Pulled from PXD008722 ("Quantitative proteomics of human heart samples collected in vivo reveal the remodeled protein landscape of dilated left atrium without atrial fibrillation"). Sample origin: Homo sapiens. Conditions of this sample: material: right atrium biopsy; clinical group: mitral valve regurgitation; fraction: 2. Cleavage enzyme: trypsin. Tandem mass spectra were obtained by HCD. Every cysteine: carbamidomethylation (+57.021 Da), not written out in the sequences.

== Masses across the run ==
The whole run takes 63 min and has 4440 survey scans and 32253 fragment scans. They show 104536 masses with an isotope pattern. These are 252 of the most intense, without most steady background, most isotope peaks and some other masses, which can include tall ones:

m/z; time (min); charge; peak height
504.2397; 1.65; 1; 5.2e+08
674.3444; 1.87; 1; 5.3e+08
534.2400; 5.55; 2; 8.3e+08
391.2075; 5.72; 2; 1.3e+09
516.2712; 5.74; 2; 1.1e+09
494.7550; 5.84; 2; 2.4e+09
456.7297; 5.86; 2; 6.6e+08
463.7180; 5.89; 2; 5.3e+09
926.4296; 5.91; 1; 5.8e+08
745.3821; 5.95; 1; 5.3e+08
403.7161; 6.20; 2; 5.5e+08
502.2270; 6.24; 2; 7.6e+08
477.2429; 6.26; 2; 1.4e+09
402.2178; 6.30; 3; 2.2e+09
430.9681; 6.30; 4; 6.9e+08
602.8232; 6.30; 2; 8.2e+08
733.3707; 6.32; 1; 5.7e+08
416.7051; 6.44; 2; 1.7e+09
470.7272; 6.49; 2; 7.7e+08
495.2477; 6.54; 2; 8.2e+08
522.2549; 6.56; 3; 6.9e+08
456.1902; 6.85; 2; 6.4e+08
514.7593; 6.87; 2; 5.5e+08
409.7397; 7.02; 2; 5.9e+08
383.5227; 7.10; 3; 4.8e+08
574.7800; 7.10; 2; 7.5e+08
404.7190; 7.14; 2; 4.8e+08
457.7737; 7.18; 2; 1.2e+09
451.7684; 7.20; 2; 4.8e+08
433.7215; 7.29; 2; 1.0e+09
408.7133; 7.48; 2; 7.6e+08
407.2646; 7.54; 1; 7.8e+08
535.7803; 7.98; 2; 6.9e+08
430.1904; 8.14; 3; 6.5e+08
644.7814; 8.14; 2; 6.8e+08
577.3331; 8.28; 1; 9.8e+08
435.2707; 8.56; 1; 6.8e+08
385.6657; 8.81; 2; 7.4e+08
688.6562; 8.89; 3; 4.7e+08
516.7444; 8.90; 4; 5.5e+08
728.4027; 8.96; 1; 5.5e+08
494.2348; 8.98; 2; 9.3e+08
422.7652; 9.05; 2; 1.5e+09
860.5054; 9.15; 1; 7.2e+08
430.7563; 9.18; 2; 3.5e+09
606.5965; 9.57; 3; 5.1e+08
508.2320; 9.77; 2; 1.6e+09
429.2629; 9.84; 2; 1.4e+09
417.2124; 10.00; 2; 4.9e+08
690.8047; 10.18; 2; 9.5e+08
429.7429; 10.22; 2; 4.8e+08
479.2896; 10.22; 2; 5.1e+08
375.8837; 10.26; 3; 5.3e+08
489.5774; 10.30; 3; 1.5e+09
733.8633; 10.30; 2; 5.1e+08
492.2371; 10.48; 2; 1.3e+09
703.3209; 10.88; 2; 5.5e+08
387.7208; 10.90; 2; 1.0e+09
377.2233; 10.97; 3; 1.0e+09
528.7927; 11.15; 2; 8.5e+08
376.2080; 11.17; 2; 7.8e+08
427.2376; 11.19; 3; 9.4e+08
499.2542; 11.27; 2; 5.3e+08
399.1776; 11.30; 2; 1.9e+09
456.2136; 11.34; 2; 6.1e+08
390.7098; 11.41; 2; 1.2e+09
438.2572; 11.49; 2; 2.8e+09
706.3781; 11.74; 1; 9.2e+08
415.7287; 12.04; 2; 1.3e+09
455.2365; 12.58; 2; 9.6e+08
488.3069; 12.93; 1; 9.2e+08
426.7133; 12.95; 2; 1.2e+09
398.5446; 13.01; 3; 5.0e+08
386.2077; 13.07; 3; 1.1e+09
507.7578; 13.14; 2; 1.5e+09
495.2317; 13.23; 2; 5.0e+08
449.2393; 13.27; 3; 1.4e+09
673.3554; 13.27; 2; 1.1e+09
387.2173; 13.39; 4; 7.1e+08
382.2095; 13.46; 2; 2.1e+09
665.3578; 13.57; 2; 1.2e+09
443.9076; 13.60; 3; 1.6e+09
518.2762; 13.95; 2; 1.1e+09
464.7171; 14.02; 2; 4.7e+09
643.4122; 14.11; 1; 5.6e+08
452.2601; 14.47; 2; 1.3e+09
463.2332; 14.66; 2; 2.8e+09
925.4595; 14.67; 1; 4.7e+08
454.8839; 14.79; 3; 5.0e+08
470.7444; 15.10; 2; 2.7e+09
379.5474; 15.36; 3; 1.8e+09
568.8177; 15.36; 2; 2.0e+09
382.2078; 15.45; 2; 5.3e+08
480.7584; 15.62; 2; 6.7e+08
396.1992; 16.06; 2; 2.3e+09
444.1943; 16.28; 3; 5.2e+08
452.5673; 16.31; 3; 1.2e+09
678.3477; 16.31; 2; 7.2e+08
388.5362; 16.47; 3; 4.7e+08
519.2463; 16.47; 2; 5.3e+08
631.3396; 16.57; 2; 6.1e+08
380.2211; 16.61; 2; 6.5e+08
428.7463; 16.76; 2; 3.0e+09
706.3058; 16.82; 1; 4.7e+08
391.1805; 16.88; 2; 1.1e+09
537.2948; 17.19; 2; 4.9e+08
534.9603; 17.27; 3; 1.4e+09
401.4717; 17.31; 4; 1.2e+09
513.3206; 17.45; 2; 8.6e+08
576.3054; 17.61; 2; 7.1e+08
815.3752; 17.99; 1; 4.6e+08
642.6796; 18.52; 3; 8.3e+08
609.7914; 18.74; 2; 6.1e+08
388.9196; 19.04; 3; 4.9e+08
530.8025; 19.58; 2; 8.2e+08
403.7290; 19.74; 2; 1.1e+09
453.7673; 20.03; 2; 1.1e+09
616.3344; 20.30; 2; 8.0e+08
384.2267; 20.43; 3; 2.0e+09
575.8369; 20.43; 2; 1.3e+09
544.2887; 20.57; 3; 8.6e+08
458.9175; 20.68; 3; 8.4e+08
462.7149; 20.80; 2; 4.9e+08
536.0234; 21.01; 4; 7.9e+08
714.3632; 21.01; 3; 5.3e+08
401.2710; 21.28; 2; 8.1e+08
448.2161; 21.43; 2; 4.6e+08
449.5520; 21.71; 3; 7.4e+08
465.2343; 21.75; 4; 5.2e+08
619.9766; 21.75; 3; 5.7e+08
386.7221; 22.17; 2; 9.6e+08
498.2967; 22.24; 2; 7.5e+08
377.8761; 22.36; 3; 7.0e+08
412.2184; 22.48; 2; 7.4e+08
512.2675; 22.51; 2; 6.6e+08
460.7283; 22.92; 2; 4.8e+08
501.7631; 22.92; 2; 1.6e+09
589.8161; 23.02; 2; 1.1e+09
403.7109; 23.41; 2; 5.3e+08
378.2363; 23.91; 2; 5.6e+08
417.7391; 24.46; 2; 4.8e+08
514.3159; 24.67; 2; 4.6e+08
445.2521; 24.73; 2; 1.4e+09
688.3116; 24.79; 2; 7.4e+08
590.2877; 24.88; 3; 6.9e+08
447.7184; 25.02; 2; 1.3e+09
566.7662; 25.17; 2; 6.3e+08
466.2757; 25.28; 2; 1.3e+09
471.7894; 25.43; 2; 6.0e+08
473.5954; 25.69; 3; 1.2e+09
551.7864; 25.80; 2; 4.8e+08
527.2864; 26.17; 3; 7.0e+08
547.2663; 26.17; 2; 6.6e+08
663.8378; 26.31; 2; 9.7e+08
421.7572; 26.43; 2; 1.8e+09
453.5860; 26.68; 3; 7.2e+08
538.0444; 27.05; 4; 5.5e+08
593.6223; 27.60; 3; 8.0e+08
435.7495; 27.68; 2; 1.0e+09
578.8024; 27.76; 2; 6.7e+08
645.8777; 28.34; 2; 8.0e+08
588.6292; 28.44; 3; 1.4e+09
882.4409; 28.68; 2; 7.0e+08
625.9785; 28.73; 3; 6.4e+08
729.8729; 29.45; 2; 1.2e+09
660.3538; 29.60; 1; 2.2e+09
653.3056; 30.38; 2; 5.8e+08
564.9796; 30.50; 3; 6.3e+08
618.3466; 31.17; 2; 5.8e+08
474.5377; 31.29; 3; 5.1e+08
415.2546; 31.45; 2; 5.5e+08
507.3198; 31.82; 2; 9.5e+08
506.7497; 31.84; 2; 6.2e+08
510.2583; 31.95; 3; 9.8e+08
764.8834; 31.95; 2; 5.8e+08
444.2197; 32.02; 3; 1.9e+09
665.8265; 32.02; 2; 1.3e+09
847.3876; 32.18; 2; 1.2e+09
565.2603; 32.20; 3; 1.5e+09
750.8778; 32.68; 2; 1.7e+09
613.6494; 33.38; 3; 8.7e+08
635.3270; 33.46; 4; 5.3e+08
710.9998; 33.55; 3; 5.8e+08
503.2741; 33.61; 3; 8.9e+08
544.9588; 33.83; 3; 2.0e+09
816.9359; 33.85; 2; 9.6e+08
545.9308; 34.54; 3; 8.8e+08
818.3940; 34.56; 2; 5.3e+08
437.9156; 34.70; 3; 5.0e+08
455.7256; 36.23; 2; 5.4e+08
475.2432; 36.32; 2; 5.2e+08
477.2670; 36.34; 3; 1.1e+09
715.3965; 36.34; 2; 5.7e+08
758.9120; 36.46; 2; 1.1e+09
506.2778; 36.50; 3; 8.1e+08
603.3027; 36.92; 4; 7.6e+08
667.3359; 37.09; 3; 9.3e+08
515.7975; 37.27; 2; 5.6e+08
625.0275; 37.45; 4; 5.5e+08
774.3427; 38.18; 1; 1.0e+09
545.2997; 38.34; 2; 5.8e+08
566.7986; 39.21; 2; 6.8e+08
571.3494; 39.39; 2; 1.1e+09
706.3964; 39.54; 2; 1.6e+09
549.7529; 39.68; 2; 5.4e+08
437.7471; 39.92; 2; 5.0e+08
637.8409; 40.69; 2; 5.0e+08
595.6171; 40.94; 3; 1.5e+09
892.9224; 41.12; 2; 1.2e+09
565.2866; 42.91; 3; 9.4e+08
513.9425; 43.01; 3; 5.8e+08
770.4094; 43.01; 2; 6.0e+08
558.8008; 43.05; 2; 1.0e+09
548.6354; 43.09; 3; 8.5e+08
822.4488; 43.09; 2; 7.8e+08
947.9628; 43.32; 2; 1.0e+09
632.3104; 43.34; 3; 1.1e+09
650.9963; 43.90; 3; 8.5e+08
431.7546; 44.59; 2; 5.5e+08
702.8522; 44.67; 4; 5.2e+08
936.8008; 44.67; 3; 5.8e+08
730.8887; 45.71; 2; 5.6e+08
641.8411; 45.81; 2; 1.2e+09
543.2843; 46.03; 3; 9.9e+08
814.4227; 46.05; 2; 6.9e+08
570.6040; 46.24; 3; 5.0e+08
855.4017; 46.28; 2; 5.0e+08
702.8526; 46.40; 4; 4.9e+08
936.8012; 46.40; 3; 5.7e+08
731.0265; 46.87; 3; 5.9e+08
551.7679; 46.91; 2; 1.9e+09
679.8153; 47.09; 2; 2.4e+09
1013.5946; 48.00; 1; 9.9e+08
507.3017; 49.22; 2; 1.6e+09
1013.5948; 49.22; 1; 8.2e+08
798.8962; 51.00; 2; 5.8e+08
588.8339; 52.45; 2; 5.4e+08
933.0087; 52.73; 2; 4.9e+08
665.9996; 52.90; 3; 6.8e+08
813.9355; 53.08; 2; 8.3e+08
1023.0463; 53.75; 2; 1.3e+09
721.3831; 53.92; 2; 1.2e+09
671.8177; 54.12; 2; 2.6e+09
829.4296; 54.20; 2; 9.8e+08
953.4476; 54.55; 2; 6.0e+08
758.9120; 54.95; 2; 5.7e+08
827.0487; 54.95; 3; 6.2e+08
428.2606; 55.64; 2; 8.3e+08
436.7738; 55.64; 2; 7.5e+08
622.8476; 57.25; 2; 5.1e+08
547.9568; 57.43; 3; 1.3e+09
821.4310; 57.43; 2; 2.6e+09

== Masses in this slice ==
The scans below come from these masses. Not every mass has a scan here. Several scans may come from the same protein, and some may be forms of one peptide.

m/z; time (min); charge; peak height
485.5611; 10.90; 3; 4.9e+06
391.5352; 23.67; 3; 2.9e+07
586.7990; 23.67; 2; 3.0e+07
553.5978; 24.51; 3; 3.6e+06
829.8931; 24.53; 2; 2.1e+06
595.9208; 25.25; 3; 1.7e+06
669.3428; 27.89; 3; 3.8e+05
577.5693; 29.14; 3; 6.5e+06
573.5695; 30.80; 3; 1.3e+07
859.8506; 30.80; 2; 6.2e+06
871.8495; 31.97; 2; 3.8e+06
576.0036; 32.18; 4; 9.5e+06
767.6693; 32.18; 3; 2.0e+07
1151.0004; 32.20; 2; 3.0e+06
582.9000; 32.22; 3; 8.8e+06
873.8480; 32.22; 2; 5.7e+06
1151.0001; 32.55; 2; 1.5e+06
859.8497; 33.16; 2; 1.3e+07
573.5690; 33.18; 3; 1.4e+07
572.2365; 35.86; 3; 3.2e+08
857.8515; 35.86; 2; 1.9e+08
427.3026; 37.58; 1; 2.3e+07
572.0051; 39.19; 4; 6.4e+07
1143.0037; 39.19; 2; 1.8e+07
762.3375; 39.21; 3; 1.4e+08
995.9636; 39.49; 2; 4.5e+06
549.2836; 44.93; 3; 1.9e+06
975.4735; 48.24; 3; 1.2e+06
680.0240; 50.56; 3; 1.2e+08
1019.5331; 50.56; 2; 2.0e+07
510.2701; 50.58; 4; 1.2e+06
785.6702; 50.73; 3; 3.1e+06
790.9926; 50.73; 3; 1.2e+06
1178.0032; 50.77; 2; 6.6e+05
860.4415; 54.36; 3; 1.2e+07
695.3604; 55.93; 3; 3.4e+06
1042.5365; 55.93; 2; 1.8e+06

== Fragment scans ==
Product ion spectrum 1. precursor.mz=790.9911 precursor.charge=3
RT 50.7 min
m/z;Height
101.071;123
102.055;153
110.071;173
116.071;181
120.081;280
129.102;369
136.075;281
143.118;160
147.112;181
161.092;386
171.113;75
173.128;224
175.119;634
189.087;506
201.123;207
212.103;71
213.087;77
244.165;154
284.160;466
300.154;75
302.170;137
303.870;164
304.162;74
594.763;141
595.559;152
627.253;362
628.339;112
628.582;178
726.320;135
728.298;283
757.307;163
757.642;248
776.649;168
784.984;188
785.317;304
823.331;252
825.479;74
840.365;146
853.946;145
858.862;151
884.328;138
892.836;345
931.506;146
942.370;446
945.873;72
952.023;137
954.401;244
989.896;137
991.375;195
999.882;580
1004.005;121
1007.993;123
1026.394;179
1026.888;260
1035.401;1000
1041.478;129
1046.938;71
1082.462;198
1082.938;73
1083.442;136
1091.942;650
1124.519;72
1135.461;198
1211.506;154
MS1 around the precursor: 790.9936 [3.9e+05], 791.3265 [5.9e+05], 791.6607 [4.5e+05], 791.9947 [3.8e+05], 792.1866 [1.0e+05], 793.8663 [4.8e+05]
Explained peaks:
  175.119 y1 +R
  304.162 y2 +E
  627.253 y4 +YC
  726.320 y5 +V
  840.365 y6 +N
  954.401 y7 +N
  1082.462 y8 +Q
  1211.506 y9 +E
  892.836 y13^2
  942.370 y14^2 +V
  999.882 y15^2 +D
  1035.401 y16^2 +A
  1091.942 y17^2 +L
  728.298 y17^3
  1135.461 y18^2 +S
  757.307 y18^3
  189.087 b2 +TS
  302.170 b3 +L
  823.331 y6-17
  884.328 y13-17^2
  991.375 y15-17^2
  1026.394 y16-18^2
  1026.888 y16-17^2
  1082.938 y17-18^2
  284.160 b3-18
  161.092 a2
  784.984 prec-18^3
  785.317 prec-17^3
  173.128 internal SL-28
  201.123 internal SL
  300.154 internal LAD
  101.071 immonium Q
  102.055 immonium E
  120.081 immonium F
  136.075 immonium Y
  757.642 y18^3+i
  1083.442 y17-18^2+i
Interpretation: TSLADVCFVEEQNNVYCER + a calcium ion in place of two protons (+37.947 Da) (site open), probability 90%
Protein: LIM domain-binding protein 3 (LDB3, O75112)

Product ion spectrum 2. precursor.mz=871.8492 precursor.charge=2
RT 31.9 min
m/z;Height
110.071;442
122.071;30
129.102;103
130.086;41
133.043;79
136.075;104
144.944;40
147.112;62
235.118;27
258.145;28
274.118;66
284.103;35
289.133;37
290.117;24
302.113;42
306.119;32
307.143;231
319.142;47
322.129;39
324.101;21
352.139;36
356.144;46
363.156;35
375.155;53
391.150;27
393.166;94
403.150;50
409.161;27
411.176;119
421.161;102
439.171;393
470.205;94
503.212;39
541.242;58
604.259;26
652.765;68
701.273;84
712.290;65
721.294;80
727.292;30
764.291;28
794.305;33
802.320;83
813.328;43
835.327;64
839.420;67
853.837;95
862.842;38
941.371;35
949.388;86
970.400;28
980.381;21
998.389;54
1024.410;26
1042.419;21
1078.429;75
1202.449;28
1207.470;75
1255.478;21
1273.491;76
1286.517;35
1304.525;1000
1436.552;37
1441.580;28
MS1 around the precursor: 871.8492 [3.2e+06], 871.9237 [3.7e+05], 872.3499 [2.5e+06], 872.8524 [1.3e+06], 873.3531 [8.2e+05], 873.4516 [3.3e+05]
Explained peaks:
  147.112 y1 +K
  307.143 y2 +C
  470.205 y3 +Y
  541.242 y4 +A
  701.273 y5 +C
  802.320 y6 +T
  949.388 y7 +F
  1078.429 y8 +E
  1207.470 y9 +E
  1304.525 y10 +P
  652.765 y10^2
  1441.580 y11 +H
  721.294 y11^2
  302.113 b2 +[+27.9949]-SW
  439.171 b3 +H
  794.305 b6 +PEE
  941.371 b7 +F
  1042.419 b8 +T
  1202.449 b9 +C
  1273.491 b10 +A
  1436.552 b11 +Y
  129.102 y1-18
  130.086 y1-17
  289.133 y2-18
  290.117 y2-17
  1286.517 y10-18
  712.290 y11-18^2
  284.103 b2-18
  421.161 b3-18
  1024.410 b8-18
  1255.478 b10-18
  274.118 a2
  411.176 a3
  862.842 prec-18^2
  235.118 internal HP
  324.101 internal YC
  356.144 internal PEE
  503.212 internal PEEF
  604.259 internal PEEFT
  764.291 internal PEEFTC
  110.071 immonium H
  133.043 immonium C(cam)
  136.075 immonium Y
Interpretation: [+27.9949]-SWHPEEFTCAYCK, probability 80%
Protein: LIM domain-binding protein 3 (LDB3, O75112), if the peptide is right

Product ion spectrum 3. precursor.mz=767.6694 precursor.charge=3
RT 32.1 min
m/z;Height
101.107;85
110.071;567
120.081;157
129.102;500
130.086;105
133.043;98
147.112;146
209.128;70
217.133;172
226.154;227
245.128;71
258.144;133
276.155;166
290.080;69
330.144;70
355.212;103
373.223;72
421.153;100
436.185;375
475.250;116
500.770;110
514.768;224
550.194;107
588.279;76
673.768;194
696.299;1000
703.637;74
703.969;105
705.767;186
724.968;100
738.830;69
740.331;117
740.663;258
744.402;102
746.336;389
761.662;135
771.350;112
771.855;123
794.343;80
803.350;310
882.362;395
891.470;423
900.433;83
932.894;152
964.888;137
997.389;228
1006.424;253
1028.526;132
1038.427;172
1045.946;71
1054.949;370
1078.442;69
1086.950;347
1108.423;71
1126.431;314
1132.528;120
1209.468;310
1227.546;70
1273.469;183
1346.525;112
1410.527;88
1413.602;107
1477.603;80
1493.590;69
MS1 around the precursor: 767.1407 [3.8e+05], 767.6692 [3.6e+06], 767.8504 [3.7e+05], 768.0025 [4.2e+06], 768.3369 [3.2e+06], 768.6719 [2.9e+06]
Explained peaks:
  147.112 y1 +K
  276.155 y2 +E
  436.185 y3 +C
  696.299 y5 +PY
  882.362 y7 +GE
  997.389 y8 +D
  1126.431 y9 +E
  1273.469 y10 +M[+15.9949]
  1410.527 y11 +H
  705.767 y11^2
  964.888 y16^2
  1038.427 y17^2 +F
  1086.950 y18^2 +P
  724.968 y18^3
  226.154 b2 +KP
  373.223 b3 +F
  744.402 b7
  891.470 b8 +F
  1028.526 b9 +H
  514.768 b9^2
  738.830 b13^2
  803.350 b14^2 +E
  129.102 y1-18
  130.086 y1-17
  258.144 y2-18
  1108.423 y9-18
  1209.468 y10-64
  1346.525 y11-64
  673.768 y11-64^2
  1493.590 y12-64
  932.894 y16-64^2
  1006.424 y17-64^2
  1054.949 y18-64^2
  1078.442 y18-17^2
  209.128 b2-17
  355.212 b3-18
  794.343 b14-18^2
  101.107 a1
  746.336 prec-64^3
  761.662 prec-18^3
  217.133 internal PF-28
  245.128 internal PF
  290.080 internal CE
  421.153 internal PYC
  550.194 internal EPYC
  110.071 immonium H
  120.081 immonium F
  133.043 immonium C(cam)
Interpretation: KPFGNSLFHM[+15.9949]EDGEPYCEK, probability 99%
Protein: LIM domain-binding protein 3 (LDB3, O75112)

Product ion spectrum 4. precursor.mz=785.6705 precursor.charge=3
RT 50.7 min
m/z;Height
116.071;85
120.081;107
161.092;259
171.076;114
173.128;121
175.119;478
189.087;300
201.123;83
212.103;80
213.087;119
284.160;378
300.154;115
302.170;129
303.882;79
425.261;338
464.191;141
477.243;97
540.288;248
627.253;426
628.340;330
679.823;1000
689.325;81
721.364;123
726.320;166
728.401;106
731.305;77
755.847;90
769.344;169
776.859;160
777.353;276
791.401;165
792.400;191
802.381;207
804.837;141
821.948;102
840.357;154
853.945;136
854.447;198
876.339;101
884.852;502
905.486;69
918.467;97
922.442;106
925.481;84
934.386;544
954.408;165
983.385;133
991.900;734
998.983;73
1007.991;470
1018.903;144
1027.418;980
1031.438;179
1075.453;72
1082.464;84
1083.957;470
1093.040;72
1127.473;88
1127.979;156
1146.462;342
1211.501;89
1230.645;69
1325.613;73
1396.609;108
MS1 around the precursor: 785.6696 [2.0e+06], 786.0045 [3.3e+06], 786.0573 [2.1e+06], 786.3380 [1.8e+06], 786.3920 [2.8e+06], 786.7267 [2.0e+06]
Compared with scan 1, the neutral mass is about 15.96 Da lighter. Recurring here: that scan's b3, y1, y4, y5, y6, y7, y8 and y9. Moved by the same mass, divided by the ion's charge: scan 1's y13^2 to 884.852, y14^2 to 934.386, y15^2 to 991.900, y16^2 to 1027.418, y17^2 to 1083.957.
Explained peaks:
  175.119 y1 +R
  464.191 y3 +CE
  627.253 y4 +Y
  726.320 y5 +V
  840.357 y6 +N
  954.408 y7 +N
  1082.464 y8 +Q
  1211.501 y9 +E
  731.305 y11^2 +VE[+21.9819]
  804.837 y12^2 +F
  884.852 y13^2 +C
  934.386 y14^2 +V
  991.900 y15^2 +D
  1027.418 y16^2 +A
  1083.957 y17^2 +L
  1127.473 y18^2 +S
  189.087 b2 +TS
  302.170 b3 +L
  876.339 y13-17^2
  983.385 y15-17^2
  1018.903 y16-17^2
  1075.453 y17-17^2
  171.076 b2-18
  284.160 b3-18
  161.092 a2
  173.128 internal SL-28
  201.123 internal SL
  300.154 internal LAD
  120.081 immonium F
  1127.979 y18^2+i
Interpretation: TSLADVCFVEEQNNVYCER + a sodium ion in place of a proton (+21.982 Da) (site open), probability 90%
Protein: LIM domain-binding protein 3 (LDB3, O75112)

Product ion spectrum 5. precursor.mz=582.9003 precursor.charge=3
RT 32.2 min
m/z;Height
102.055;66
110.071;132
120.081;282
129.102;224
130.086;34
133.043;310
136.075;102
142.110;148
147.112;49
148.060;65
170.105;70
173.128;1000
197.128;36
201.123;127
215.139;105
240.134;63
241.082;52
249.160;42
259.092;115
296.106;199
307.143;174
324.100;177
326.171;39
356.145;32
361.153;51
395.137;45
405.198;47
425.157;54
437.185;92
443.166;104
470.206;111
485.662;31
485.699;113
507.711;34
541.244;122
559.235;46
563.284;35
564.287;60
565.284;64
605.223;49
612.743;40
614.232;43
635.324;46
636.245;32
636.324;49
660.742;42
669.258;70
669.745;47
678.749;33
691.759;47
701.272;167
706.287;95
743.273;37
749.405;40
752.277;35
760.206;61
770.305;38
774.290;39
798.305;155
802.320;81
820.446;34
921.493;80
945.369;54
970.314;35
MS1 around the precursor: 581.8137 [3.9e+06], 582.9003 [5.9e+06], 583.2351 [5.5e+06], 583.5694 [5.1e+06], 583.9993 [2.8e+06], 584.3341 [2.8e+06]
Explained peaks:
  147.112 y1 +K
  307.143 y2 +C
  470.206 y3 +Y
  541.244 y4 +A
  701.272 y5 +C
  802.320 y6 +T
  443.166 b3 +SW[+31.9898]H
  669.258 b5 +PE
  798.305 b6 +E
  945.369 b7 +F
  129.102 y1-18
  130.086 y1-17
  425.157 b3-18
  770.305 a6
  356.145 internal PEE
  395.137 internal CAY
  102.055 immonium E
  110.071 immonium H
  120.081 immonium F
  133.043 immonium C(cam)
  136.075 immonium Y
Interpretation: SW[+31.9898]HPEEFTCAYCK, probability 85%
Protein: LIM domain-binding protein 3 (LDB3, O75112)

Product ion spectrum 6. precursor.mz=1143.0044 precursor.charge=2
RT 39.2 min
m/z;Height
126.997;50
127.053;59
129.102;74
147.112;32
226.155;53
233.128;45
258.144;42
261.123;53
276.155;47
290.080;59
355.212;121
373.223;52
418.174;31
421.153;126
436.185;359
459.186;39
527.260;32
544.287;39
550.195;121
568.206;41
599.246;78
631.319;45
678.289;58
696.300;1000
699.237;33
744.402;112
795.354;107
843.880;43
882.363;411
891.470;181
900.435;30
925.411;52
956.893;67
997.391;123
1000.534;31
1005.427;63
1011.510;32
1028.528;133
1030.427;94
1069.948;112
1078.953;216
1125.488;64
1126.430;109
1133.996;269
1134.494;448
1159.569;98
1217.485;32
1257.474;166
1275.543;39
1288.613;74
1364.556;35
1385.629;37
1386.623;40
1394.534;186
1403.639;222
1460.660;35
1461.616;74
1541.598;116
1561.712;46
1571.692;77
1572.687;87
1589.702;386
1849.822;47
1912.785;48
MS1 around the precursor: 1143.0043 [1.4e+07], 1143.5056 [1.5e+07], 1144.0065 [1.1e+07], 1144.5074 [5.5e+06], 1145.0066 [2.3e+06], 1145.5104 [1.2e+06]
Relative to scan 3, the neutral mass is about 15.99 Da lighter. Shared peaks include that scan's b9, y1, y2, y3, y5, y7, y8 and y9. Shifted by that mass, divided by the ion's charge: that scan's b14^2 to 795.354, y10 to 1257.474, y11 to 1394.534, y16^2 to 956.893, y17^2 to 1030.427.
Explained peaks:
  147.112 y1 +K
  276.155 y2 +E
  436.185 y3 +C
  599.246 y4 +Y
  696.300 y5 +P
  882.363 y7 +GE
  997.391 y8 +D
  1126.430 y9 +E
  1257.474 y10 +M
  1394.534 y11 +H
  1541.598 y12 +F
  1912.785 y16
  956.893 y16^2
  1030.427 y17^2 +F
  1078.953 y18^2 +P
  226.155 b2 +KP
  373.223 b3 +F
  544.287 b5 +GN
  631.319 b6 +S
  744.402 b7 +L
  891.470 b8 +F
  1028.528 b9 +H
  1159.569 b10 +M
  1288.613 b11 +E
  1403.639 b12 +D
  1460.660 b13 +G
  1589.702 b14 +E
  795.354 b14^2
  843.880 b15^2 +P
  1849.822 b16 +Y
  925.411 b16^2
  1005.427 b17^2 +C
  1069.948 b18^2 +E
  129.102 y1-18
  258.144 y2-18
  418.174 y3-18
  678.289 y5-18
  355.212 b3-18
  527.260 b5-17
  1011.510 b9-17
  1385.629 b12-18
  1386.623 b12-17
  1571.692 b14-18
  1572.687 b14-17
  1000.534 a9
  1561.712 a14
  1133.996 prec-18^2
  1134.494 prec-17^2
  233.128 internal PY-28
  261.123 internal PY
  290.080 internal CE
  421.153 internal PYC
  550.195 internal EPYC
Interpretation: KPFGNSLFHMEDGEPYCEK, probability 99%
Protein: LIM domain-binding protein 3 (LDB3, O75112)

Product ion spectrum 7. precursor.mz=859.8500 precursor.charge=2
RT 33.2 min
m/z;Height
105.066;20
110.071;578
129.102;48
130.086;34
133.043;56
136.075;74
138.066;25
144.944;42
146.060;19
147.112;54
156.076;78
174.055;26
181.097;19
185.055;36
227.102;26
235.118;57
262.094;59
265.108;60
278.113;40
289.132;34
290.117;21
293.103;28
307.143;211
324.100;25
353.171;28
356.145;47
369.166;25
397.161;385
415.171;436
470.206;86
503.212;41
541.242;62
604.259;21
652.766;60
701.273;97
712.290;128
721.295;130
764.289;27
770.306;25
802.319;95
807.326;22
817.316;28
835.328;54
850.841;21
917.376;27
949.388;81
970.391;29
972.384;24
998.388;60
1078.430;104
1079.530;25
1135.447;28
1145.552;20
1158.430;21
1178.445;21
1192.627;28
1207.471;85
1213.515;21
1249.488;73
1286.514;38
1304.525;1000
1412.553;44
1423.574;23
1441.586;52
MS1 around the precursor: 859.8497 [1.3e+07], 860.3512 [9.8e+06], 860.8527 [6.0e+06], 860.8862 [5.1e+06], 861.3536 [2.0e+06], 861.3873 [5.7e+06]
Relative to scan 5, this peptide measures about 27.99 Da lighter. Recurring here: scan 5's y1, y2, y3, y4, y5 and y6. Shifted by that mass: scan 5's b3 to 415.171, b6 to 770.306, b7 to 917.376.
Explained peaks:
  147.112 y1 +K
  307.143 y2 +C
  470.206 y3 +Y
  541.242 y4 +A
  701.273 y5 +C
  802.319 y6 +T
  949.388 y7 +F
  1078.430 y8 +E
  1207.471 y9 +E
  1304.525 y10 +P
  652.766 y10^2
  1441.586 y11 +H
  721.295 y11^2
  278.113 b2 +SW[+3.9949]
  415.171 b3 +H
  770.306 b6 +PEE
  917.376 b7 +F
  1178.445 b9 +TC
  1249.488 b10 +A
  1412.553 b11 +Y
  129.102 y1-18
  130.086 y1-17
  289.132 y2-18
  290.117 y2-17
  1286.514 y10-18
  1423.574 y11-18
  712.290 y11-18^2
  807.326 y12-18^2
  397.161 b3-18
  850.841 prec-18^2
  227.102 internal PE
  235.118 internal HP
  324.100 internal YC
  356.145 internal PEE
  503.212 internal PEEF
  604.259 internal PEEFT
  764.289 internal PEEFTC
  110.071 immonium H
  133.043 immonium C(cam)
  136.075 immonium Y
Interpretation: SW[+3.9949]HPEEFTCAYCK, probability 90%
Protein: LIM domain-binding protein 3 (LDB3, O75112)

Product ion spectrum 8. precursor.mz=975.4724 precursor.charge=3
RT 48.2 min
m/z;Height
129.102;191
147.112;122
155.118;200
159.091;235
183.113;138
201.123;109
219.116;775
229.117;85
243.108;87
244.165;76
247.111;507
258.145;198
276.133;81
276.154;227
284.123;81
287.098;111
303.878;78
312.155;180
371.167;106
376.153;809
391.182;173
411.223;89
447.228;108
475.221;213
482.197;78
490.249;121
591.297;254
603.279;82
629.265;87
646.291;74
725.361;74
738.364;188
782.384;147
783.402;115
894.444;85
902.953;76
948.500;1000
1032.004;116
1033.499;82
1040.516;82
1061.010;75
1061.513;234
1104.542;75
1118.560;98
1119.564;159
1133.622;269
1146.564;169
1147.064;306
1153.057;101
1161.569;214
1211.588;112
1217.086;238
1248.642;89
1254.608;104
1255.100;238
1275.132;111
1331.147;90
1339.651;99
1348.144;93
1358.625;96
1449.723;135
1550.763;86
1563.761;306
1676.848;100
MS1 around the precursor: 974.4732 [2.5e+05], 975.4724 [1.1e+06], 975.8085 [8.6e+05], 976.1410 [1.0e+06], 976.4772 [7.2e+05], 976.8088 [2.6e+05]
Explained peaks:
  147.112 y1 +K
  276.154 y2 +E
  391.182 y3 +D
  490.249 y4 +V
  591.297 y5 +T
  738.364 y6 +F
  948.500 y8 +PL
  1133.622 y10 +GK
  1248.642 y11 +D
  1449.723 y13 +SN
  725.361 y13^2
  1563.761 y14 +N
  782.384 y14^2
  1676.848 y15 +I
  902.953 y16^2 +Q
  1040.516 y18^2 +QF
  1104.542 y19^2 +Q
  1161.569 y20^2 +N
  1275.132 y22^2 +VQ
  1339.651 y23^2 +E
  247.111 b2 +M[+15.9949]V
  376.153 b3 +E
  475.221 b4 +V
  603.279 b5 +Q
  129.102 y1-18
  258.145 y2-18
  894.444 y16-17^2
  1032.004 y18-17^2
  1153.057 y20-17^2
  1217.086 y21-17^2
  1331.147 y23-17^2
  183.113 b2-64
  312.155 b3-64
  411.223 b4-64
  219.116 a2
  447.228 a4
  201.123 internal TV
  229.117 internal VE
  243.108 internal QN
  276.133 internal QF
  287.098 internal NDG
  371.167 internal QNQ
Interpretation: M[+15.9949]VEVQNQQFQINSNDGKPLFTVDEK, probability 99%
Protein: Gamma-sarcoglycan (SGCG, Q13326)

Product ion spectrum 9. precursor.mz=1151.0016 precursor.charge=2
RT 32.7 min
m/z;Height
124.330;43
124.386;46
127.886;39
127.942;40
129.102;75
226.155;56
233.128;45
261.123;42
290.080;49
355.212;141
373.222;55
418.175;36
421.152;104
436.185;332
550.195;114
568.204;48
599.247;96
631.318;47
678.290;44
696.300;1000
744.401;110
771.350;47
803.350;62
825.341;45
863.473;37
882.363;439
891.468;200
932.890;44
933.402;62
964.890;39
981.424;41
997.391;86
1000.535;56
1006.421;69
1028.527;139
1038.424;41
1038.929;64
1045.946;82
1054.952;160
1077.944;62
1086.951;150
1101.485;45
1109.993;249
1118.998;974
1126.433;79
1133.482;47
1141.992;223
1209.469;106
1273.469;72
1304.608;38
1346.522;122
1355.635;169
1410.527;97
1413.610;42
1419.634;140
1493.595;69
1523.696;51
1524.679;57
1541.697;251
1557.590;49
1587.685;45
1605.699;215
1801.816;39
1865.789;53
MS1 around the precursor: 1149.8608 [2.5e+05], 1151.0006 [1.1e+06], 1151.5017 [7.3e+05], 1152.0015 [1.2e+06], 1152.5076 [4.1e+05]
The same neutral mass as scan 3, at another charge. The peaks in common include that scan's y7, y8, y9, y10, y11, y16^2, y17^2 and y18^2.
Explained peaks:
  436.185 y3 +CEK
  599.247 y4 +Y
  696.300 y5 +P
  825.341 y6 +E
  882.363 y7 +G
  997.391 y8 +D
  1126.433 y9 +E
  1273.469 y10 +M[+15.9949]
  1410.527 y11 +H
  1557.590 y12 +F
  964.890 y16^2
  1038.424 y17^2 +F
  1086.951 y18^2 +P
  226.155 b2 +KP
  373.222 b3 +F
  631.318 b6 +GNS
  744.401 b7 +L
  891.468 b8 +F
  1028.527 b9 +H
  1304.608 b11 +M[+15.9949]E
  1419.634 b12 +D
  1605.699 b14 +GE
  803.350 b14^2
  933.402 b16^2 +PY
  1077.944 b18^2 +CE
  129.102 y1-18
  418.175 y3-18
  678.290 y5-18
  1209.469 y10-64
  1346.522 y11-64
  1493.595 y12-64
  932.890 y16-64^2
  1006.421 y17-64^2
  1054.952 y18-64^2
  355.212 b3-18
  1355.635 b12-64
  1541.697 b14-64
  1587.685 b14-18
  1801.816 b16-64
  863.473 a8
  1000.535 a9
  1118.998 prec-64^2
  1141.992 prec-18^2
  233.128 internal PY-28
  261.123 internal PY
  290.080 internal CE
  421.152 internal PYC
  550.195 internal EPYC
  1038.929 y17^2+i
Interpretation: KPFGNSLFHM[+15.9949]EDGEPYCEK, probability 99%
Protein: LIM domain-binding protein 3 (LDB3, O75112)

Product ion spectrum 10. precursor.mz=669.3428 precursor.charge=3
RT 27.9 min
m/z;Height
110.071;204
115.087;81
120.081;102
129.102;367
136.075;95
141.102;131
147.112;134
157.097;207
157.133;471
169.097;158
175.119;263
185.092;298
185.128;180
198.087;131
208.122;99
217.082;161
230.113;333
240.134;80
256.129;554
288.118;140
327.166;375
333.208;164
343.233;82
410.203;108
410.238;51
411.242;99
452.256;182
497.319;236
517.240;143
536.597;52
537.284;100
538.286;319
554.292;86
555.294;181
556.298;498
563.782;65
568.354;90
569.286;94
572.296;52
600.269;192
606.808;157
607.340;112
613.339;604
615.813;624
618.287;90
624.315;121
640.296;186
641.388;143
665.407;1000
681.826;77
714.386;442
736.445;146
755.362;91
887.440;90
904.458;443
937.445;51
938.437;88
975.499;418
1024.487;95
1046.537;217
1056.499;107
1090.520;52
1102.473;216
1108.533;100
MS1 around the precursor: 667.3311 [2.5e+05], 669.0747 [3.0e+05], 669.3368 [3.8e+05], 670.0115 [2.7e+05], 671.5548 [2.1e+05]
Explained peaks:
  175.119 y1 +R
  497.319 y4 +PKP
  568.354 y5 +A
  665.407 y6 +P
  333.208 y6^2
  736.445 y7 +A
  169.097 b2 +AP
  240.134 b3 +A
  1102.473 b11
  600.269 b12^2 +P
  537.284 y11-17^2
  141.102 a2
  110.071 immonium H
  136.075 immonium Y
Interpretation: APATHTSYSEGPAAPAPKPR, probability 90%
Protein: LIM domain-binding protein 3 (LDB3, O75112)

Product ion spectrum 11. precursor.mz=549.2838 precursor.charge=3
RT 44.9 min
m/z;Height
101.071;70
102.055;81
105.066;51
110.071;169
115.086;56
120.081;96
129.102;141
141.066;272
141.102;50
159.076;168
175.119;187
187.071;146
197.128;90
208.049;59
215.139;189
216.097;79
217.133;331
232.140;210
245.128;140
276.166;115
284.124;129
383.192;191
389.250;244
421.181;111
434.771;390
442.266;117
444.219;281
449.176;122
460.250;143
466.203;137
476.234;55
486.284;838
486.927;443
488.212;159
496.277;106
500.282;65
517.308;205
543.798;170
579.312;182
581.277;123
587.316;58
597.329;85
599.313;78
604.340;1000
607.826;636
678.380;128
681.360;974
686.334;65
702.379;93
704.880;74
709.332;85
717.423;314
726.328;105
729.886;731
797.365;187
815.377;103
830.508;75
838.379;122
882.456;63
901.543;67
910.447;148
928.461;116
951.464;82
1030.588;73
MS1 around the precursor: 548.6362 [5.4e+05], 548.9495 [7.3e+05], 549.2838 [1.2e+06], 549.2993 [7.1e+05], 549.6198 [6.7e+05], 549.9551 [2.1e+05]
Explained peaks:
  175.119 y1 +R
  276.166 y2 +T
  460.250 y4 +SP
  702.379 y6 +LE
  486.284 y8^2 +LR
  543.798 y9^2 +D
  607.826 y10^2 +Q
  681.360 y11^2 +F
  729.886 y12^2 +P
  486.927 y12^3
  187.071 b2 +AD
  284.124 b3 +P
  599.313 y10-17^2
  159.076 a2
  488.212 internal DPFQ
  101.071 immonium Q
  102.055 immonium E
  120.081 immonium F
Interpretation: ADPFQDLRLESPTR with an M+1 precursor, probability 99%
Protein: Gamma-sarcoglycan (SGCG, Q13326)

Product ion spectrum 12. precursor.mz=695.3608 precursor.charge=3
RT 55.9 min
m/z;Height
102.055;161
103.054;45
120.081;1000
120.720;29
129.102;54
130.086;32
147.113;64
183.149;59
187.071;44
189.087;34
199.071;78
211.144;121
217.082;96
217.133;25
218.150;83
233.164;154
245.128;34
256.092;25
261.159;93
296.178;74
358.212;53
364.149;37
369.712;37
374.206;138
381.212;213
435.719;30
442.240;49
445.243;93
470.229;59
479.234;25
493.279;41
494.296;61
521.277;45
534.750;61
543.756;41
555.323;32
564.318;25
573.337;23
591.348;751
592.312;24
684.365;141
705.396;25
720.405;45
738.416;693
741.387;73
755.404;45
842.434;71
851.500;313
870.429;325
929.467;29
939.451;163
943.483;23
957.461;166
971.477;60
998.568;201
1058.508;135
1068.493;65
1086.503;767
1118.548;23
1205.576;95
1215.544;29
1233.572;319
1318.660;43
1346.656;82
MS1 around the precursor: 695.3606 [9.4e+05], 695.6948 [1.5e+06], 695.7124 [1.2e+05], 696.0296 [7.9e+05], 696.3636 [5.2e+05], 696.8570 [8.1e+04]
Explained peaks:
  147.113 y1 +K
  218.150 y2 +A
  381.212 y3 +Y
  494.296 y4 +L
  591.348 y5 +P
  296.178 y5^2
  738.416 y6 +F
  369.712 y6^2
  851.500 y7 +L
  998.568 y8 +F
  442.240 b4
  555.323 b5 +L
  684.365 b6 +E
  741.387 b7 +G
  870.429 b8 +E
  435.719 b8^2
  957.461 b9 +S
  479.234 b9^2
  1086.503 b10 +E
  543.756 b10^2
  1233.572 b11 +F
  1346.656 b12 +L
  129.102 y1-18
  130.086 y1-17
  939.451 b9-18
  470.229 b9-18^2
  1068.493 b10-18
  534.750 b10-18^2
  842.434 a8
  929.467 a9
  1058.508 a10
  1205.576 a11
  1318.660 a12
  183.149 internal PL-28
  187.071 internal EG
  189.087 internal ES-28
  199.071 internal ES-18
  211.144 internal PL
  217.082 internal ES
  217.133 internal FP-28
  233.164 internal FL-28
  245.128 internal FP
  261.159 internal FL
  358.212 internal LFP
  364.149 internal SEF
  374.206 internal PLY
  445.243 internal PLYA
  521.277 internal FPLY
  102.055 immonium E
  120.081 immonium F
Interpretation: DGLRLEGESEFLFPLYAK, probability 99%
Protein: Gamma-sarcoglycan (SGCG, Q13326)

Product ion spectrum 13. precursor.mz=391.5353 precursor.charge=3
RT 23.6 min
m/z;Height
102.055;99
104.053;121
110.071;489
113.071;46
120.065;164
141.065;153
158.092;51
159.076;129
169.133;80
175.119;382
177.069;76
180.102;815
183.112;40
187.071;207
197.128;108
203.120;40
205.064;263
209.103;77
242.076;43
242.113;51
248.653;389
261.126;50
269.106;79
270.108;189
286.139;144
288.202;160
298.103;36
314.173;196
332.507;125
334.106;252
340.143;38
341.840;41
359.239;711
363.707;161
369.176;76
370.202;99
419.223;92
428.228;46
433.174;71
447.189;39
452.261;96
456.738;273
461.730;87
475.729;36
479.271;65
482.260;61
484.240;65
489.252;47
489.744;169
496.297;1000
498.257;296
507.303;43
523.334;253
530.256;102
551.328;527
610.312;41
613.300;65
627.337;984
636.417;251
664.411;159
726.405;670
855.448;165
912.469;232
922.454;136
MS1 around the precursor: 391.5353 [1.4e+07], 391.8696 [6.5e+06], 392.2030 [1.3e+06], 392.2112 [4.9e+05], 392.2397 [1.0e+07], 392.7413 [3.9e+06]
Explained peaks:
  175.119 y1 +R
  288.202 y2 +L
  359.239 y3 +A
  496.297 y4 +H
  248.653 y4^2
  627.337 y5 +M
  314.173 y5^2
  726.405 y6 +V
  363.707 y6^2
  855.448 y7 +E
  428.228 y7^2
  912.469 y8 +G
  456.738 y8^2
  530.256 y9^2 +M[+15.9949]
  261.126 b2 +IM[+15.9949]
  447.189 b4 +GE
  158.092 y1-17
  479.271 y4-17
  610.312 y5-17
  419.223 y7-18^2
  498.257 y9-64^2
  197.128 b2-64
  482.260 b5-64
  613.300 b6-64
  370.202 prec-64^3
  159.076 internal GE-28
  177.069 internal M[+15.9949]G-28
  187.071 internal GE
  205.064 internal M[+15.9949]G
  209.103 internal HA
  269.106 internal MH
  286.139 internal GEV
  334.106 internal M[+15.9949]GE
  340.143 internal MHA
  433.174 internal M[+15.9949]GEV
  102.055 immonium E
  104.053 immonium M
  110.071 immonium H
Interpretation: IM[+15.9949]GEVMHALR, probability 99%
Protein: LIM domain-binding protein 3 (LDB3, O75112)

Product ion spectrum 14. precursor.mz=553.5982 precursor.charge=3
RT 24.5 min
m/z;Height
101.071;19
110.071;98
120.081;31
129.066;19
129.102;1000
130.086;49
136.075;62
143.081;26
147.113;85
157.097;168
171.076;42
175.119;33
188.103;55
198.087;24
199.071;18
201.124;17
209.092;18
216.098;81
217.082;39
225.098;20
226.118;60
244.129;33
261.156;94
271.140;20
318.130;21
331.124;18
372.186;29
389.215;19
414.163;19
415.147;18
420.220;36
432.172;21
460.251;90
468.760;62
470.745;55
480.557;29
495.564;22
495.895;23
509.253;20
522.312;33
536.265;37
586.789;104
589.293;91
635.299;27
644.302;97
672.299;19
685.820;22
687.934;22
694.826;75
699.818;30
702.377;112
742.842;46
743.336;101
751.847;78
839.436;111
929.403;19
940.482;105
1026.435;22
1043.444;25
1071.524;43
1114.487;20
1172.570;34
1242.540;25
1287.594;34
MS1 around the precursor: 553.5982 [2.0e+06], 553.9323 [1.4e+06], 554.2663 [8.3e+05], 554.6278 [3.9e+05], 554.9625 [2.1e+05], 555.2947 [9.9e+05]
Explained peaks:
  147.113 y1 +K
  261.156 y2 +N
  389.215 y3 +Q
  460.251 y4 +A
  589.293 y5 +E
  702.377 y6 +L
  839.436 y7 +H
  420.220 y7^2
  940.482 y8 +T
  470.745 y8^2
  1071.524 y9 +M
  536.265 y9^2
  1172.570 y10 +T
  586.789 y10^2
  1287.594 y11 +D
  644.302 y11^2
  694.826 y12^2 +T
  751.847 y13^2 +N
  157.097 b2 +GV
  271.140 b3 +N
  372.186 b4 +T
  699.818 b13^2
  130.086 y1-17
  244.129 y2-17
  635.299 y11-18^2
  685.820 y12-18^2
  742.842 y13-18^2
  743.336 y13-17^2
  129.102 a2
  188.103 internal NT-28
  198.087 internal NT-18
  199.071 internal TD-18
  216.098 internal NT
  217.082 internal TD
  318.130 internal TDT
  331.124 internal NTD
  432.172 internal NTDT
  101.071 immonium Q
  110.071 immonium H
Interpretation: GVNTDTMTHLEAQNK, probability 99%
Protein: LIM domain-binding protein 3 (LDB3, O75112)

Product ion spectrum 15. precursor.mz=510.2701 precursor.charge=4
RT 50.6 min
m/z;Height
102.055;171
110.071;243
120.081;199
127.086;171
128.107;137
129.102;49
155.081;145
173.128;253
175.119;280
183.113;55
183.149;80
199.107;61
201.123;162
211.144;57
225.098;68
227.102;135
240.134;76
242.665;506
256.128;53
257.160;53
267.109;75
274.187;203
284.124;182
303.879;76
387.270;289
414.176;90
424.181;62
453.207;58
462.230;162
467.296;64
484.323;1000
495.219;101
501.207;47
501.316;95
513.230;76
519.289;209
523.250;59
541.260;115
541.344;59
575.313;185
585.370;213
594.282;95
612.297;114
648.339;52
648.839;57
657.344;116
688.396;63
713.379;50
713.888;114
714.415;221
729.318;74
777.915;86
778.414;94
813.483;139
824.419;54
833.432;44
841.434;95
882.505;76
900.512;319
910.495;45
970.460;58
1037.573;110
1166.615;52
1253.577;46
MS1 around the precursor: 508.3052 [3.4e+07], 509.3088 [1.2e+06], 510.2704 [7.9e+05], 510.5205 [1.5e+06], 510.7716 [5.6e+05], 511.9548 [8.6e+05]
Explained peaks:
  175.119 y1 +R
  274.187 y2 +V
  387.270 y3 +L
  484.323 y4 +P
  242.665 y4^2
  585.370 y5 +T
  714.415 y6 +E
  813.483 y7 +V
  900.512 y8 +S
  1037.573 y9 +H
  519.289 y9^2
  1166.615 y10 +E
  657.344 y11^2 +F
  713.888 y12^2 +L
  777.915 y14^2 +GA
  201.123 b2 +VT
  541.260 b6
  612.297 b7 +A
  257.160 y2-17
  467.296 y4-17
  882.505 y8-18
  648.339 y11-18^2
  833.432 y15-18^2
  183.113 b2-18
  240.134 b3-18
  523.250 b6-18
  594.282 b7-18
  173.128 a2
  127.086 internal GP-28
  155.081 internal GP
  183.149 internal PL-28
  199.107 internal TP
  211.144 internal PL
  225.098 internal HS
  227.102 internal PE
  256.128 internal TGP
  267.109 internal EH
  284.124 internal GPE
  414.176 internal FEH
  453.207 internal EHSV
  501.207 internal FEHS
  102.055 immonium E
  110.071 immonium H
  120.081 immonium F
  648.839 y11-18^2+i
  778.414 y14^2+i
Interpretation: VTGPEGALFEHSVETPLVR, probability 99%
Protein: Gamma-sarcoglycan (SGCG, Q13326)

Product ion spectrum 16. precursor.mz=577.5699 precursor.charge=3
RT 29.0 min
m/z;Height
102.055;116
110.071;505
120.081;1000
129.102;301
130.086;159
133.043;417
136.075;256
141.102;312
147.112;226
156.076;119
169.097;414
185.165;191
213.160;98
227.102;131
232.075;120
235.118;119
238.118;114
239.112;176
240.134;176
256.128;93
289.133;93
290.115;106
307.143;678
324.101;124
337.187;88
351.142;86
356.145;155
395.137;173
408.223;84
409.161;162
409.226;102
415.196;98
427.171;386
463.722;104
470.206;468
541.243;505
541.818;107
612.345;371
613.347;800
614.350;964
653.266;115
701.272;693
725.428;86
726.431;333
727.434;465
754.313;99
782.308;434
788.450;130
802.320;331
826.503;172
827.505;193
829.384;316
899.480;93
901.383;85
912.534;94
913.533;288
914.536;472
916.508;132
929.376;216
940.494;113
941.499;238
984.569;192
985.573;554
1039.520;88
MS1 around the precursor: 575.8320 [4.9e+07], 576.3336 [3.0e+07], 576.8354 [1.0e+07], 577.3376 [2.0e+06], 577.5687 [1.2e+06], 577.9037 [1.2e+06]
Compared with scan 7, the neutral mass is about 12.00 Da heavier. The peaks in common include scan 7's y1, y2, y3, y4, y5 and y6. Moved by the same mass: that scan's b2 to 290.115, b3 to 427.171, b6 to 782.308, b7 to 929.376.
Explained peaks:
  147.112 y1 +K
  307.143 y2 +C
  470.206 y3 +Y
  541.243 y4 +A
  701.272 y5 +C
  351.142 y5^2
  802.320 y6 +T
  290.115 b2 +SW[+15.9949]
  427.171 b3 +H
  653.266 b5 +PE
  782.308 b6 +E
  929.376 b7 +F
  129.102 y1-18
  130.086 y1-17
  289.133 y2-18
  409.161 b3-18
  754.313 a6
  901.383 a7
  356.145 internal PEE
  395.137 internal CAY
  102.055 immonium E
  110.071 immonium H
  120.081 immonium F
  133.043 immonium C(cam)
  136.075 immonium Y
Interpretation: SW[+15.9949]HPEEFTCAYCK, probability 70%
Protein: LIM domain-binding protein 3 (LDB3, O75112), if the peptide is right

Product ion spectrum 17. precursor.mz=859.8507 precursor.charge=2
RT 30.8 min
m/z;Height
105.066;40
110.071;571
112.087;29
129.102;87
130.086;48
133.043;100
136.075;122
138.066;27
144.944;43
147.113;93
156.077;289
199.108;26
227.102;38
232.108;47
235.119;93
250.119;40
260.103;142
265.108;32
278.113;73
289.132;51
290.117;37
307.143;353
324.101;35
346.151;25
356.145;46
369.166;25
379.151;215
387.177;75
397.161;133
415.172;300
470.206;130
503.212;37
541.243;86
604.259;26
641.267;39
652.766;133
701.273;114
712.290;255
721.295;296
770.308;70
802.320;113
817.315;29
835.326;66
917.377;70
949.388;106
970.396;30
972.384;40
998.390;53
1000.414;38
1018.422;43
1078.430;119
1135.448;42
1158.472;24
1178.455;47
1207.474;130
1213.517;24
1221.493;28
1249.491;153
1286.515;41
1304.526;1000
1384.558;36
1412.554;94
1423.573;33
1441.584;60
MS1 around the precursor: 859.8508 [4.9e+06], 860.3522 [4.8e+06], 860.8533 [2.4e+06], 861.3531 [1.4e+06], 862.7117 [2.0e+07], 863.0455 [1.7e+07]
Same precursor as scan 7, but 2 min earlier. The peaks in common include that scan's y6, y7, y8, y9, y10, y10^2, y11 and y11^2.
Explained peaks:
  147.113 y1 +K
  307.143 y2 +C
  470.206 y3 +Y
  541.243 y4 +A
  701.273 y5 +C
  802.320 y6 +T
  949.388 y7 +F
  1078.430 y8 +E
  1207.474 y9 +E
  1304.526 y10 +P
  652.766 y10^2
  1441.584 y11 +H
  721.295 y11^2
  278.113 b2 +SW[+3.9949]
  415.172 b3 +H
  641.267 b5 +PE
  770.308 b6 +E
  917.377 b7 +F
  1018.422 b8 +T
  1178.455 b9 +C
  1249.491 b10 +A
  1412.554 b11 +Y
  129.102 y1-18
  130.086 y1-17
  289.132 y2-18
  290.117 y2-17
  1286.515 y10-18
  1423.573 y11-18
  712.290 y11-18^2
  260.103 b2-18
  397.161 b3-18
  1000.414 b8-18
  250.119 a2
  387.177 a3
  1221.493 a10
  1384.558 a11
  199.108 internal PE-28
  227.102 internal PE
  235.119 internal HP
  324.101 internal YC
  356.145 internal PEE
  503.212 internal PEEF
  604.259 internal PEEFT
  110.071 immonium H
  133.043 immonium C(cam)
  136.075 immonium Y
Interpretation: SW[+3.9949]HPEEFTCAYCK, probability 90%
Protein: LIM domain-binding protein 3 (LDB3, O75112)

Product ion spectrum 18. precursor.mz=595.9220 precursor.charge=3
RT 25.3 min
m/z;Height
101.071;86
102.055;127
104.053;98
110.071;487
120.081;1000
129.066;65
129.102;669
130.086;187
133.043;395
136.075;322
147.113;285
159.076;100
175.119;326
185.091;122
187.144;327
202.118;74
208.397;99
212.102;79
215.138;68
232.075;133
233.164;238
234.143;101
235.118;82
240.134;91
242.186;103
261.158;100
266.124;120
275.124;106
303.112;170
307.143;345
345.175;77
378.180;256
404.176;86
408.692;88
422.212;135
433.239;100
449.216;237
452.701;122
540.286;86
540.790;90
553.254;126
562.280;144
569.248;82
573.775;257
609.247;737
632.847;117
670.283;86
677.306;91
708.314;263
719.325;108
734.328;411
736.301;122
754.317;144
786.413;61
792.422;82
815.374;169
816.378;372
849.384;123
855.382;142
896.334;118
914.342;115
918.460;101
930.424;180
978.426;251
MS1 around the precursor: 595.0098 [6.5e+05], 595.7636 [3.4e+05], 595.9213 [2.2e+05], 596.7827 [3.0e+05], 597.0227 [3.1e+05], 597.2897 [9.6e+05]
Explained peaks:
  147.113 y1 +K
  307.143 y2 +C
  378.180 y3 +A
  449.216 y4 +A
  609.247 y5 +C
  708.314 y6 +V
  855.382 y7 +F
  569.248 b4
  129.102 y1-18
  130.086 y1-17
  212.102 b2-18
  754.317 b6-17
  914.342 b7-17
  101.071 a1
  202.118 a2
  303.112 internal CAA
  110.071 immonium H
  120.081 immonium F
  133.043 immonium C(cam)
Interpretation: QTW[+15.9949]HTTCFVCAACK, probability 70%
Protein: LIM domain-binding protein 3 (LDB3, O75112), if the peptide is right

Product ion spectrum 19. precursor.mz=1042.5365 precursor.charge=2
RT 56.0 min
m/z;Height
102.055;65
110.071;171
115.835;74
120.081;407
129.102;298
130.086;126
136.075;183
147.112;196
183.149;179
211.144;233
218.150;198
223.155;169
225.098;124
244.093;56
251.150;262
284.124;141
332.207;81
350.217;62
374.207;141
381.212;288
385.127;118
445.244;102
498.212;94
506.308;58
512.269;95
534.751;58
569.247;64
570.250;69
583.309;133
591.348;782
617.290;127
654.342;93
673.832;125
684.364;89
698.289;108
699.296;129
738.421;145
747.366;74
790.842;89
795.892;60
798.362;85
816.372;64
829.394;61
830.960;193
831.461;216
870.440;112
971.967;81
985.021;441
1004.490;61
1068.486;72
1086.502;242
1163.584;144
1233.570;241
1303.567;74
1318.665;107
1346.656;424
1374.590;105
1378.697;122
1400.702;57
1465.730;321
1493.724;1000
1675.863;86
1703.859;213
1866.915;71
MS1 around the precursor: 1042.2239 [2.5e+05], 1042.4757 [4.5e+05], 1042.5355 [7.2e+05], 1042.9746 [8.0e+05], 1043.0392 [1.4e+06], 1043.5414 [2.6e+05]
The same neutral mass as scan 12, in a different charge state and at about the same time. Shared peaks include that scan's b10, b11, b12, y1, y2, y3, y5 and y6.
Explained peaks:
  147.112 y1 +K
  218.150 y2 +A
  381.212 y3 +Y
  591.348 y5 +PL
  738.421 y6 +F
  1400.702 y12
  985.021 y17^2
  684.364 b6
  1086.502 b10
  1233.570 b11 +F
  617.290 b11^2
  1346.656 b12 +L
  673.832 b12^2
  1493.724 b13 +F
  747.366 b13^2
  795.892 b14^2 +P
  1703.859 b15 +L
  1866.915 b16 +Y
  129.102 y1-18
  130.086 y1-17
  1068.486 b10-18
  534.751 b10-18^2
  1318.665 a12
  1465.730 a13
  1675.863 a15
  183.149 internal PL-28
  211.144 internal PL
  374.207 internal PLY
  445.244 internal PLYA
  102.055 immonium E
  120.081 immonium F
  136.075 immonium Y
Interpretation: DGLRLEGESEFLFPLYAK, probability 99%
Protein: Gamma-sarcoglycan (SGCG, Q13326)

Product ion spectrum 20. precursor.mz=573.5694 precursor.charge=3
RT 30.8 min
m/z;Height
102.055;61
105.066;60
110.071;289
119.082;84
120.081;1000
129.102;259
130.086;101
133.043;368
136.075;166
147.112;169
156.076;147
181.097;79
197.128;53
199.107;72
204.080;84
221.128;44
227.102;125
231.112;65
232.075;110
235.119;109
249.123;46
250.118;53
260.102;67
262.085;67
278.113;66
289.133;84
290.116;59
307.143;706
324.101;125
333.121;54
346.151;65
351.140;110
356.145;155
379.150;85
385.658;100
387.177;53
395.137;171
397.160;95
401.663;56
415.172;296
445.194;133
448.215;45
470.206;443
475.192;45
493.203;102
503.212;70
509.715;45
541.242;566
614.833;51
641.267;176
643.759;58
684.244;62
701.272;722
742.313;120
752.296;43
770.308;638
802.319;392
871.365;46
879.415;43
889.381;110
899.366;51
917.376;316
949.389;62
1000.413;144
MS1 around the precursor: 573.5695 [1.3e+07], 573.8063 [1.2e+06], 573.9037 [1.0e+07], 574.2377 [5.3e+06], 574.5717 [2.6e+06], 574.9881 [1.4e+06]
The same neutral mass as scan 17, in a different charge state and at about the same time. Shared peaks include that scan's b7, y1, y2, y3, y4, y5, y6 and y7.
Explained peaks:
  147.112 y1 +K
  307.143 y2 +C
  470.206 y3 +Y
  541.242 y4 +A
  701.272 y5 +C
  351.140 y5^2
  802.319 y6 +T
  401.663 y6^2
  949.389 y7 +F
  278.113 b2 +SW[+3.9949]
  415.172 b3 +H
  641.267 b5 +PE
  770.308 b6 +E
  385.658 b6^2
  917.376 b7 +F
  509.715 b8^2 +T
  129.102 y1-18
  130.086 y1-17
  289.133 y2-18
  290.116 y2-17
  684.244 y5-17
  643.759 y10-18^2
  260.102 b2-18
  397.160 b3-18
  752.296 b6-18
  899.366 b7-18
  1000.413 b8-18
  250.118 a2
  387.177 a3
  742.313 a6
  889.381 a7
  199.107 internal PE-28
  204.080 internal CA-28
  221.128 internal FT-28
  227.102 internal PE
  231.112 internal FT-18
  232.075 internal CA
  235.119 internal HP
  249.123 internal FT
  262.085 internal TC
  324.101 internal YC
  333.121 internal TCA
  356.145 internal PEE
  395.137 internal CAY
  493.203 internal HPEE
  503.212 internal PEEF
  102.055 immonium E
  110.071 immonium H
  120.081 immonium F
  133.043 immonium C(cam)
  136.075 immonium Y
Interpretation: SW[+3.9949]HPEEFTCAYCK, probability 90%
Protein: LIM domain-binding protein 3 (LDB3, O75112)

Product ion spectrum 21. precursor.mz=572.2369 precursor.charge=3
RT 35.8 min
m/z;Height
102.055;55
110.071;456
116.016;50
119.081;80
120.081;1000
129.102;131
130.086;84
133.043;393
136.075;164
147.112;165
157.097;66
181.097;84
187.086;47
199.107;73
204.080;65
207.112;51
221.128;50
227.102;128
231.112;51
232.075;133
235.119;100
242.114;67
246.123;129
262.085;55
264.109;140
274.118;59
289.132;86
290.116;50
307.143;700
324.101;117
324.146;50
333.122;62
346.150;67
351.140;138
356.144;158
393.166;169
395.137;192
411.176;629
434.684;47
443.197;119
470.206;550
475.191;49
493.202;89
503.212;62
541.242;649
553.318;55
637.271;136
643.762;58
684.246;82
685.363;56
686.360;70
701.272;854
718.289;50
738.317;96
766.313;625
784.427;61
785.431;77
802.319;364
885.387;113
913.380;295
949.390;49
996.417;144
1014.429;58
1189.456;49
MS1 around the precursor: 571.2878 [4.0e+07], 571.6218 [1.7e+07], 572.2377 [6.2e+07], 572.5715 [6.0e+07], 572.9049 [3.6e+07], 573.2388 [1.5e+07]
Against scan 7, this peptide measures about 4.00 Da lighter. Recurring here: that scan's y1, y2, y3, y4, y5, y6 and y7. Moved by the same mass: that scan's b2 to 274.118, b3 to 411.176, b6 to 766.313, b7 to 913.380.
Explained peaks:
  147.112 y1 +K
  307.143 y2 +C
  470.206 y3 +Y
  541.242 y4 +A
  701.272 y5 +C
  351.140 y5^2
  802.319 y6 +T
  949.390 y7 +F
  274.118 b2 +SW
  411.176 b3 +H
  637.271 b5 +PE
  766.313 b6 +E
  913.380 b7 +F
  1014.429 b8 +T
  129.102 y1-18
  130.086 y1-17
  289.132 y2-18
  290.116 y2-17
  684.246 y5-17
  1189.456 y9-18
  643.762 y10-18^2
  393.166 b3-18
  996.417 b8-18
  246.123 a2
  738.317 a6
  885.387 a7
  199.107 internal PE-28
  204.080 internal CA-28
  227.102 internal PE
  232.075 internal CA
  235.119 internal HP
  262.085 internal TC
  324.101 internal YC
  324.146 internal WH
  333.122 internal TCA
  356.144 internal PEE
  395.137 internal CAY
  493.202 internal HPEE
  503.212 internal PEEF
  102.055 immonium E
  110.071 immonium H
  120.081 immonium F
  133.043 immonium C(cam)
  136.075 immonium Y
Interpretation: SWHPEEFTCAYCK, probability 99%
Protein: LIM domain-binding protein 3 (LDB3, O75112)

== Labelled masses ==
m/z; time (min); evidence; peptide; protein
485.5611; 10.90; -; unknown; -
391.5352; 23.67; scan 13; IM[+15.9949]GEVMHALR; LDB3
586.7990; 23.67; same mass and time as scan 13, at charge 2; IM[+15.9949]GEVMHALR; LDB3
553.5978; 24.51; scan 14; GVNTDTMTHLEAQNK; LDB3
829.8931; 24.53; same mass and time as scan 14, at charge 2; GVNTDTMTHLEAQNK; LDB3
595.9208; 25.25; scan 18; QTW[+15.9949]HTTCFVCAACK (uncertain); LDB3, if the peptide is right
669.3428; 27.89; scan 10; APATHTSYSEGPAAPAPKPR; LDB3
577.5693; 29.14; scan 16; SW[+15.9949]HPEEFTCAYCK (uncertain); LDB3, if the peptide is right
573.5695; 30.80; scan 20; SW[+3.9949]HPEEFTCAYCK; LDB3
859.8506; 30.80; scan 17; SW[+3.9949]HPEEFTCAYCK; LDB3
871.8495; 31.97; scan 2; [+27.9949]-SWHPEEFTCAYCK (uncertain); LDB3, if the peptide is right
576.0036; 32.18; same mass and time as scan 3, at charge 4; KPFGNSLFHM[+15.9949]EDGEPYCEK; LDB3
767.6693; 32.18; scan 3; KPFGNSLFHM[+15.9949]EDGEPYCEK; LDB3
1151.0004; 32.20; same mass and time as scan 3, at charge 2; KPFGNSLFHM[+15.9949]EDGEPYCEK; LDB3
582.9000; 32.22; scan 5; SW[+31.9898]HPEEFTCAYCK; LDB3
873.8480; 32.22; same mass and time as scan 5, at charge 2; SW[+31.9898]HPEEFTCAYCK; LDB3
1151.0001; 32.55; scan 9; KPFGNSLFHM[+15.9949]EDGEPYCEK; LDB3
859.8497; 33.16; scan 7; SW[+3.9949]HPEEFTCAYCK; LDB3
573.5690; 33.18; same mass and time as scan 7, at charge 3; SW[+3.9949]HPEEFTCAYCK; LDB3
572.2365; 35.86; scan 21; SWHPEEFTCAYCK; LDB3
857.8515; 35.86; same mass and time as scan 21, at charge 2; SWHPEEFTCAYCK; LDB3
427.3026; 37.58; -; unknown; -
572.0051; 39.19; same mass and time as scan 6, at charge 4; KPFGNSLFHMEDGEPYCEK; LDB3
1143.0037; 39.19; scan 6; KPFGNSLFHMEDGEPYCEK; LDB3
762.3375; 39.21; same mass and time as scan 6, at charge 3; KPFGNSLFHMEDGEPYCEK; LDB3
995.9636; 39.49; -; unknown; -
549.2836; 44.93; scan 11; ADPFQDLRLESPTR with an M+1 precursor; SGCG
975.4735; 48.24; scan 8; M[+15.9949]VEVQNQQFQINSNDGKPLFTVDEK; SGCG
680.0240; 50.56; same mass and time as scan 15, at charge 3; VTGPEGALFEHSVETPLVR; SGCG
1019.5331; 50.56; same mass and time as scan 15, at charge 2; VTGPEGALFEHSVETPLVR; SGCG
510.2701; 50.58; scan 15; VTGPEGALFEHSVETPLVR; SGCG
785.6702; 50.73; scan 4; TSLADVCFVEEQNNVYCER and a sodium ion in place of a proton (+21.982 Da), position not fixed by the fragments; LDB3
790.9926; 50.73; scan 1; TSLADVCFVEEQNNVYCER and a calcium ion in place of two protons (+37.947 Da), position not fixed by the fragments; LDB3
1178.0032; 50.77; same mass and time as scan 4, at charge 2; TSLADVCFVEEQNNVYCER plus a sodium ion in place of a proton (+21.982 Da), site not determined; LDB3
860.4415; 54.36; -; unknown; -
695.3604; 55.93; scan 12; DGLRLEGESEFLFPLYAK; SGCG
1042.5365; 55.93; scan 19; DGLRLEGESEFLFPLYAK; SGCG

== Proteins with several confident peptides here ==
- Scans 1, 3, 4, 5, 6, 7, 9, 10, 13, 14, 17, 20 and 21: 6 peptides of LIM domain-binding protein 3 (LDB3, O75112). These scans cover residues 54-68, 377-396, 569-600, 617-626 and 641-659 of its 727 residues. Scans 2, 16 and 18 may belong here too.
- Scans 8, 11, 12, 15 and 19: 4 peptides of Gamma-sarcoglycan (SGCG, Q13326). These scans cover residues 76-93, 132-156 and 167-199 of its 291 residues.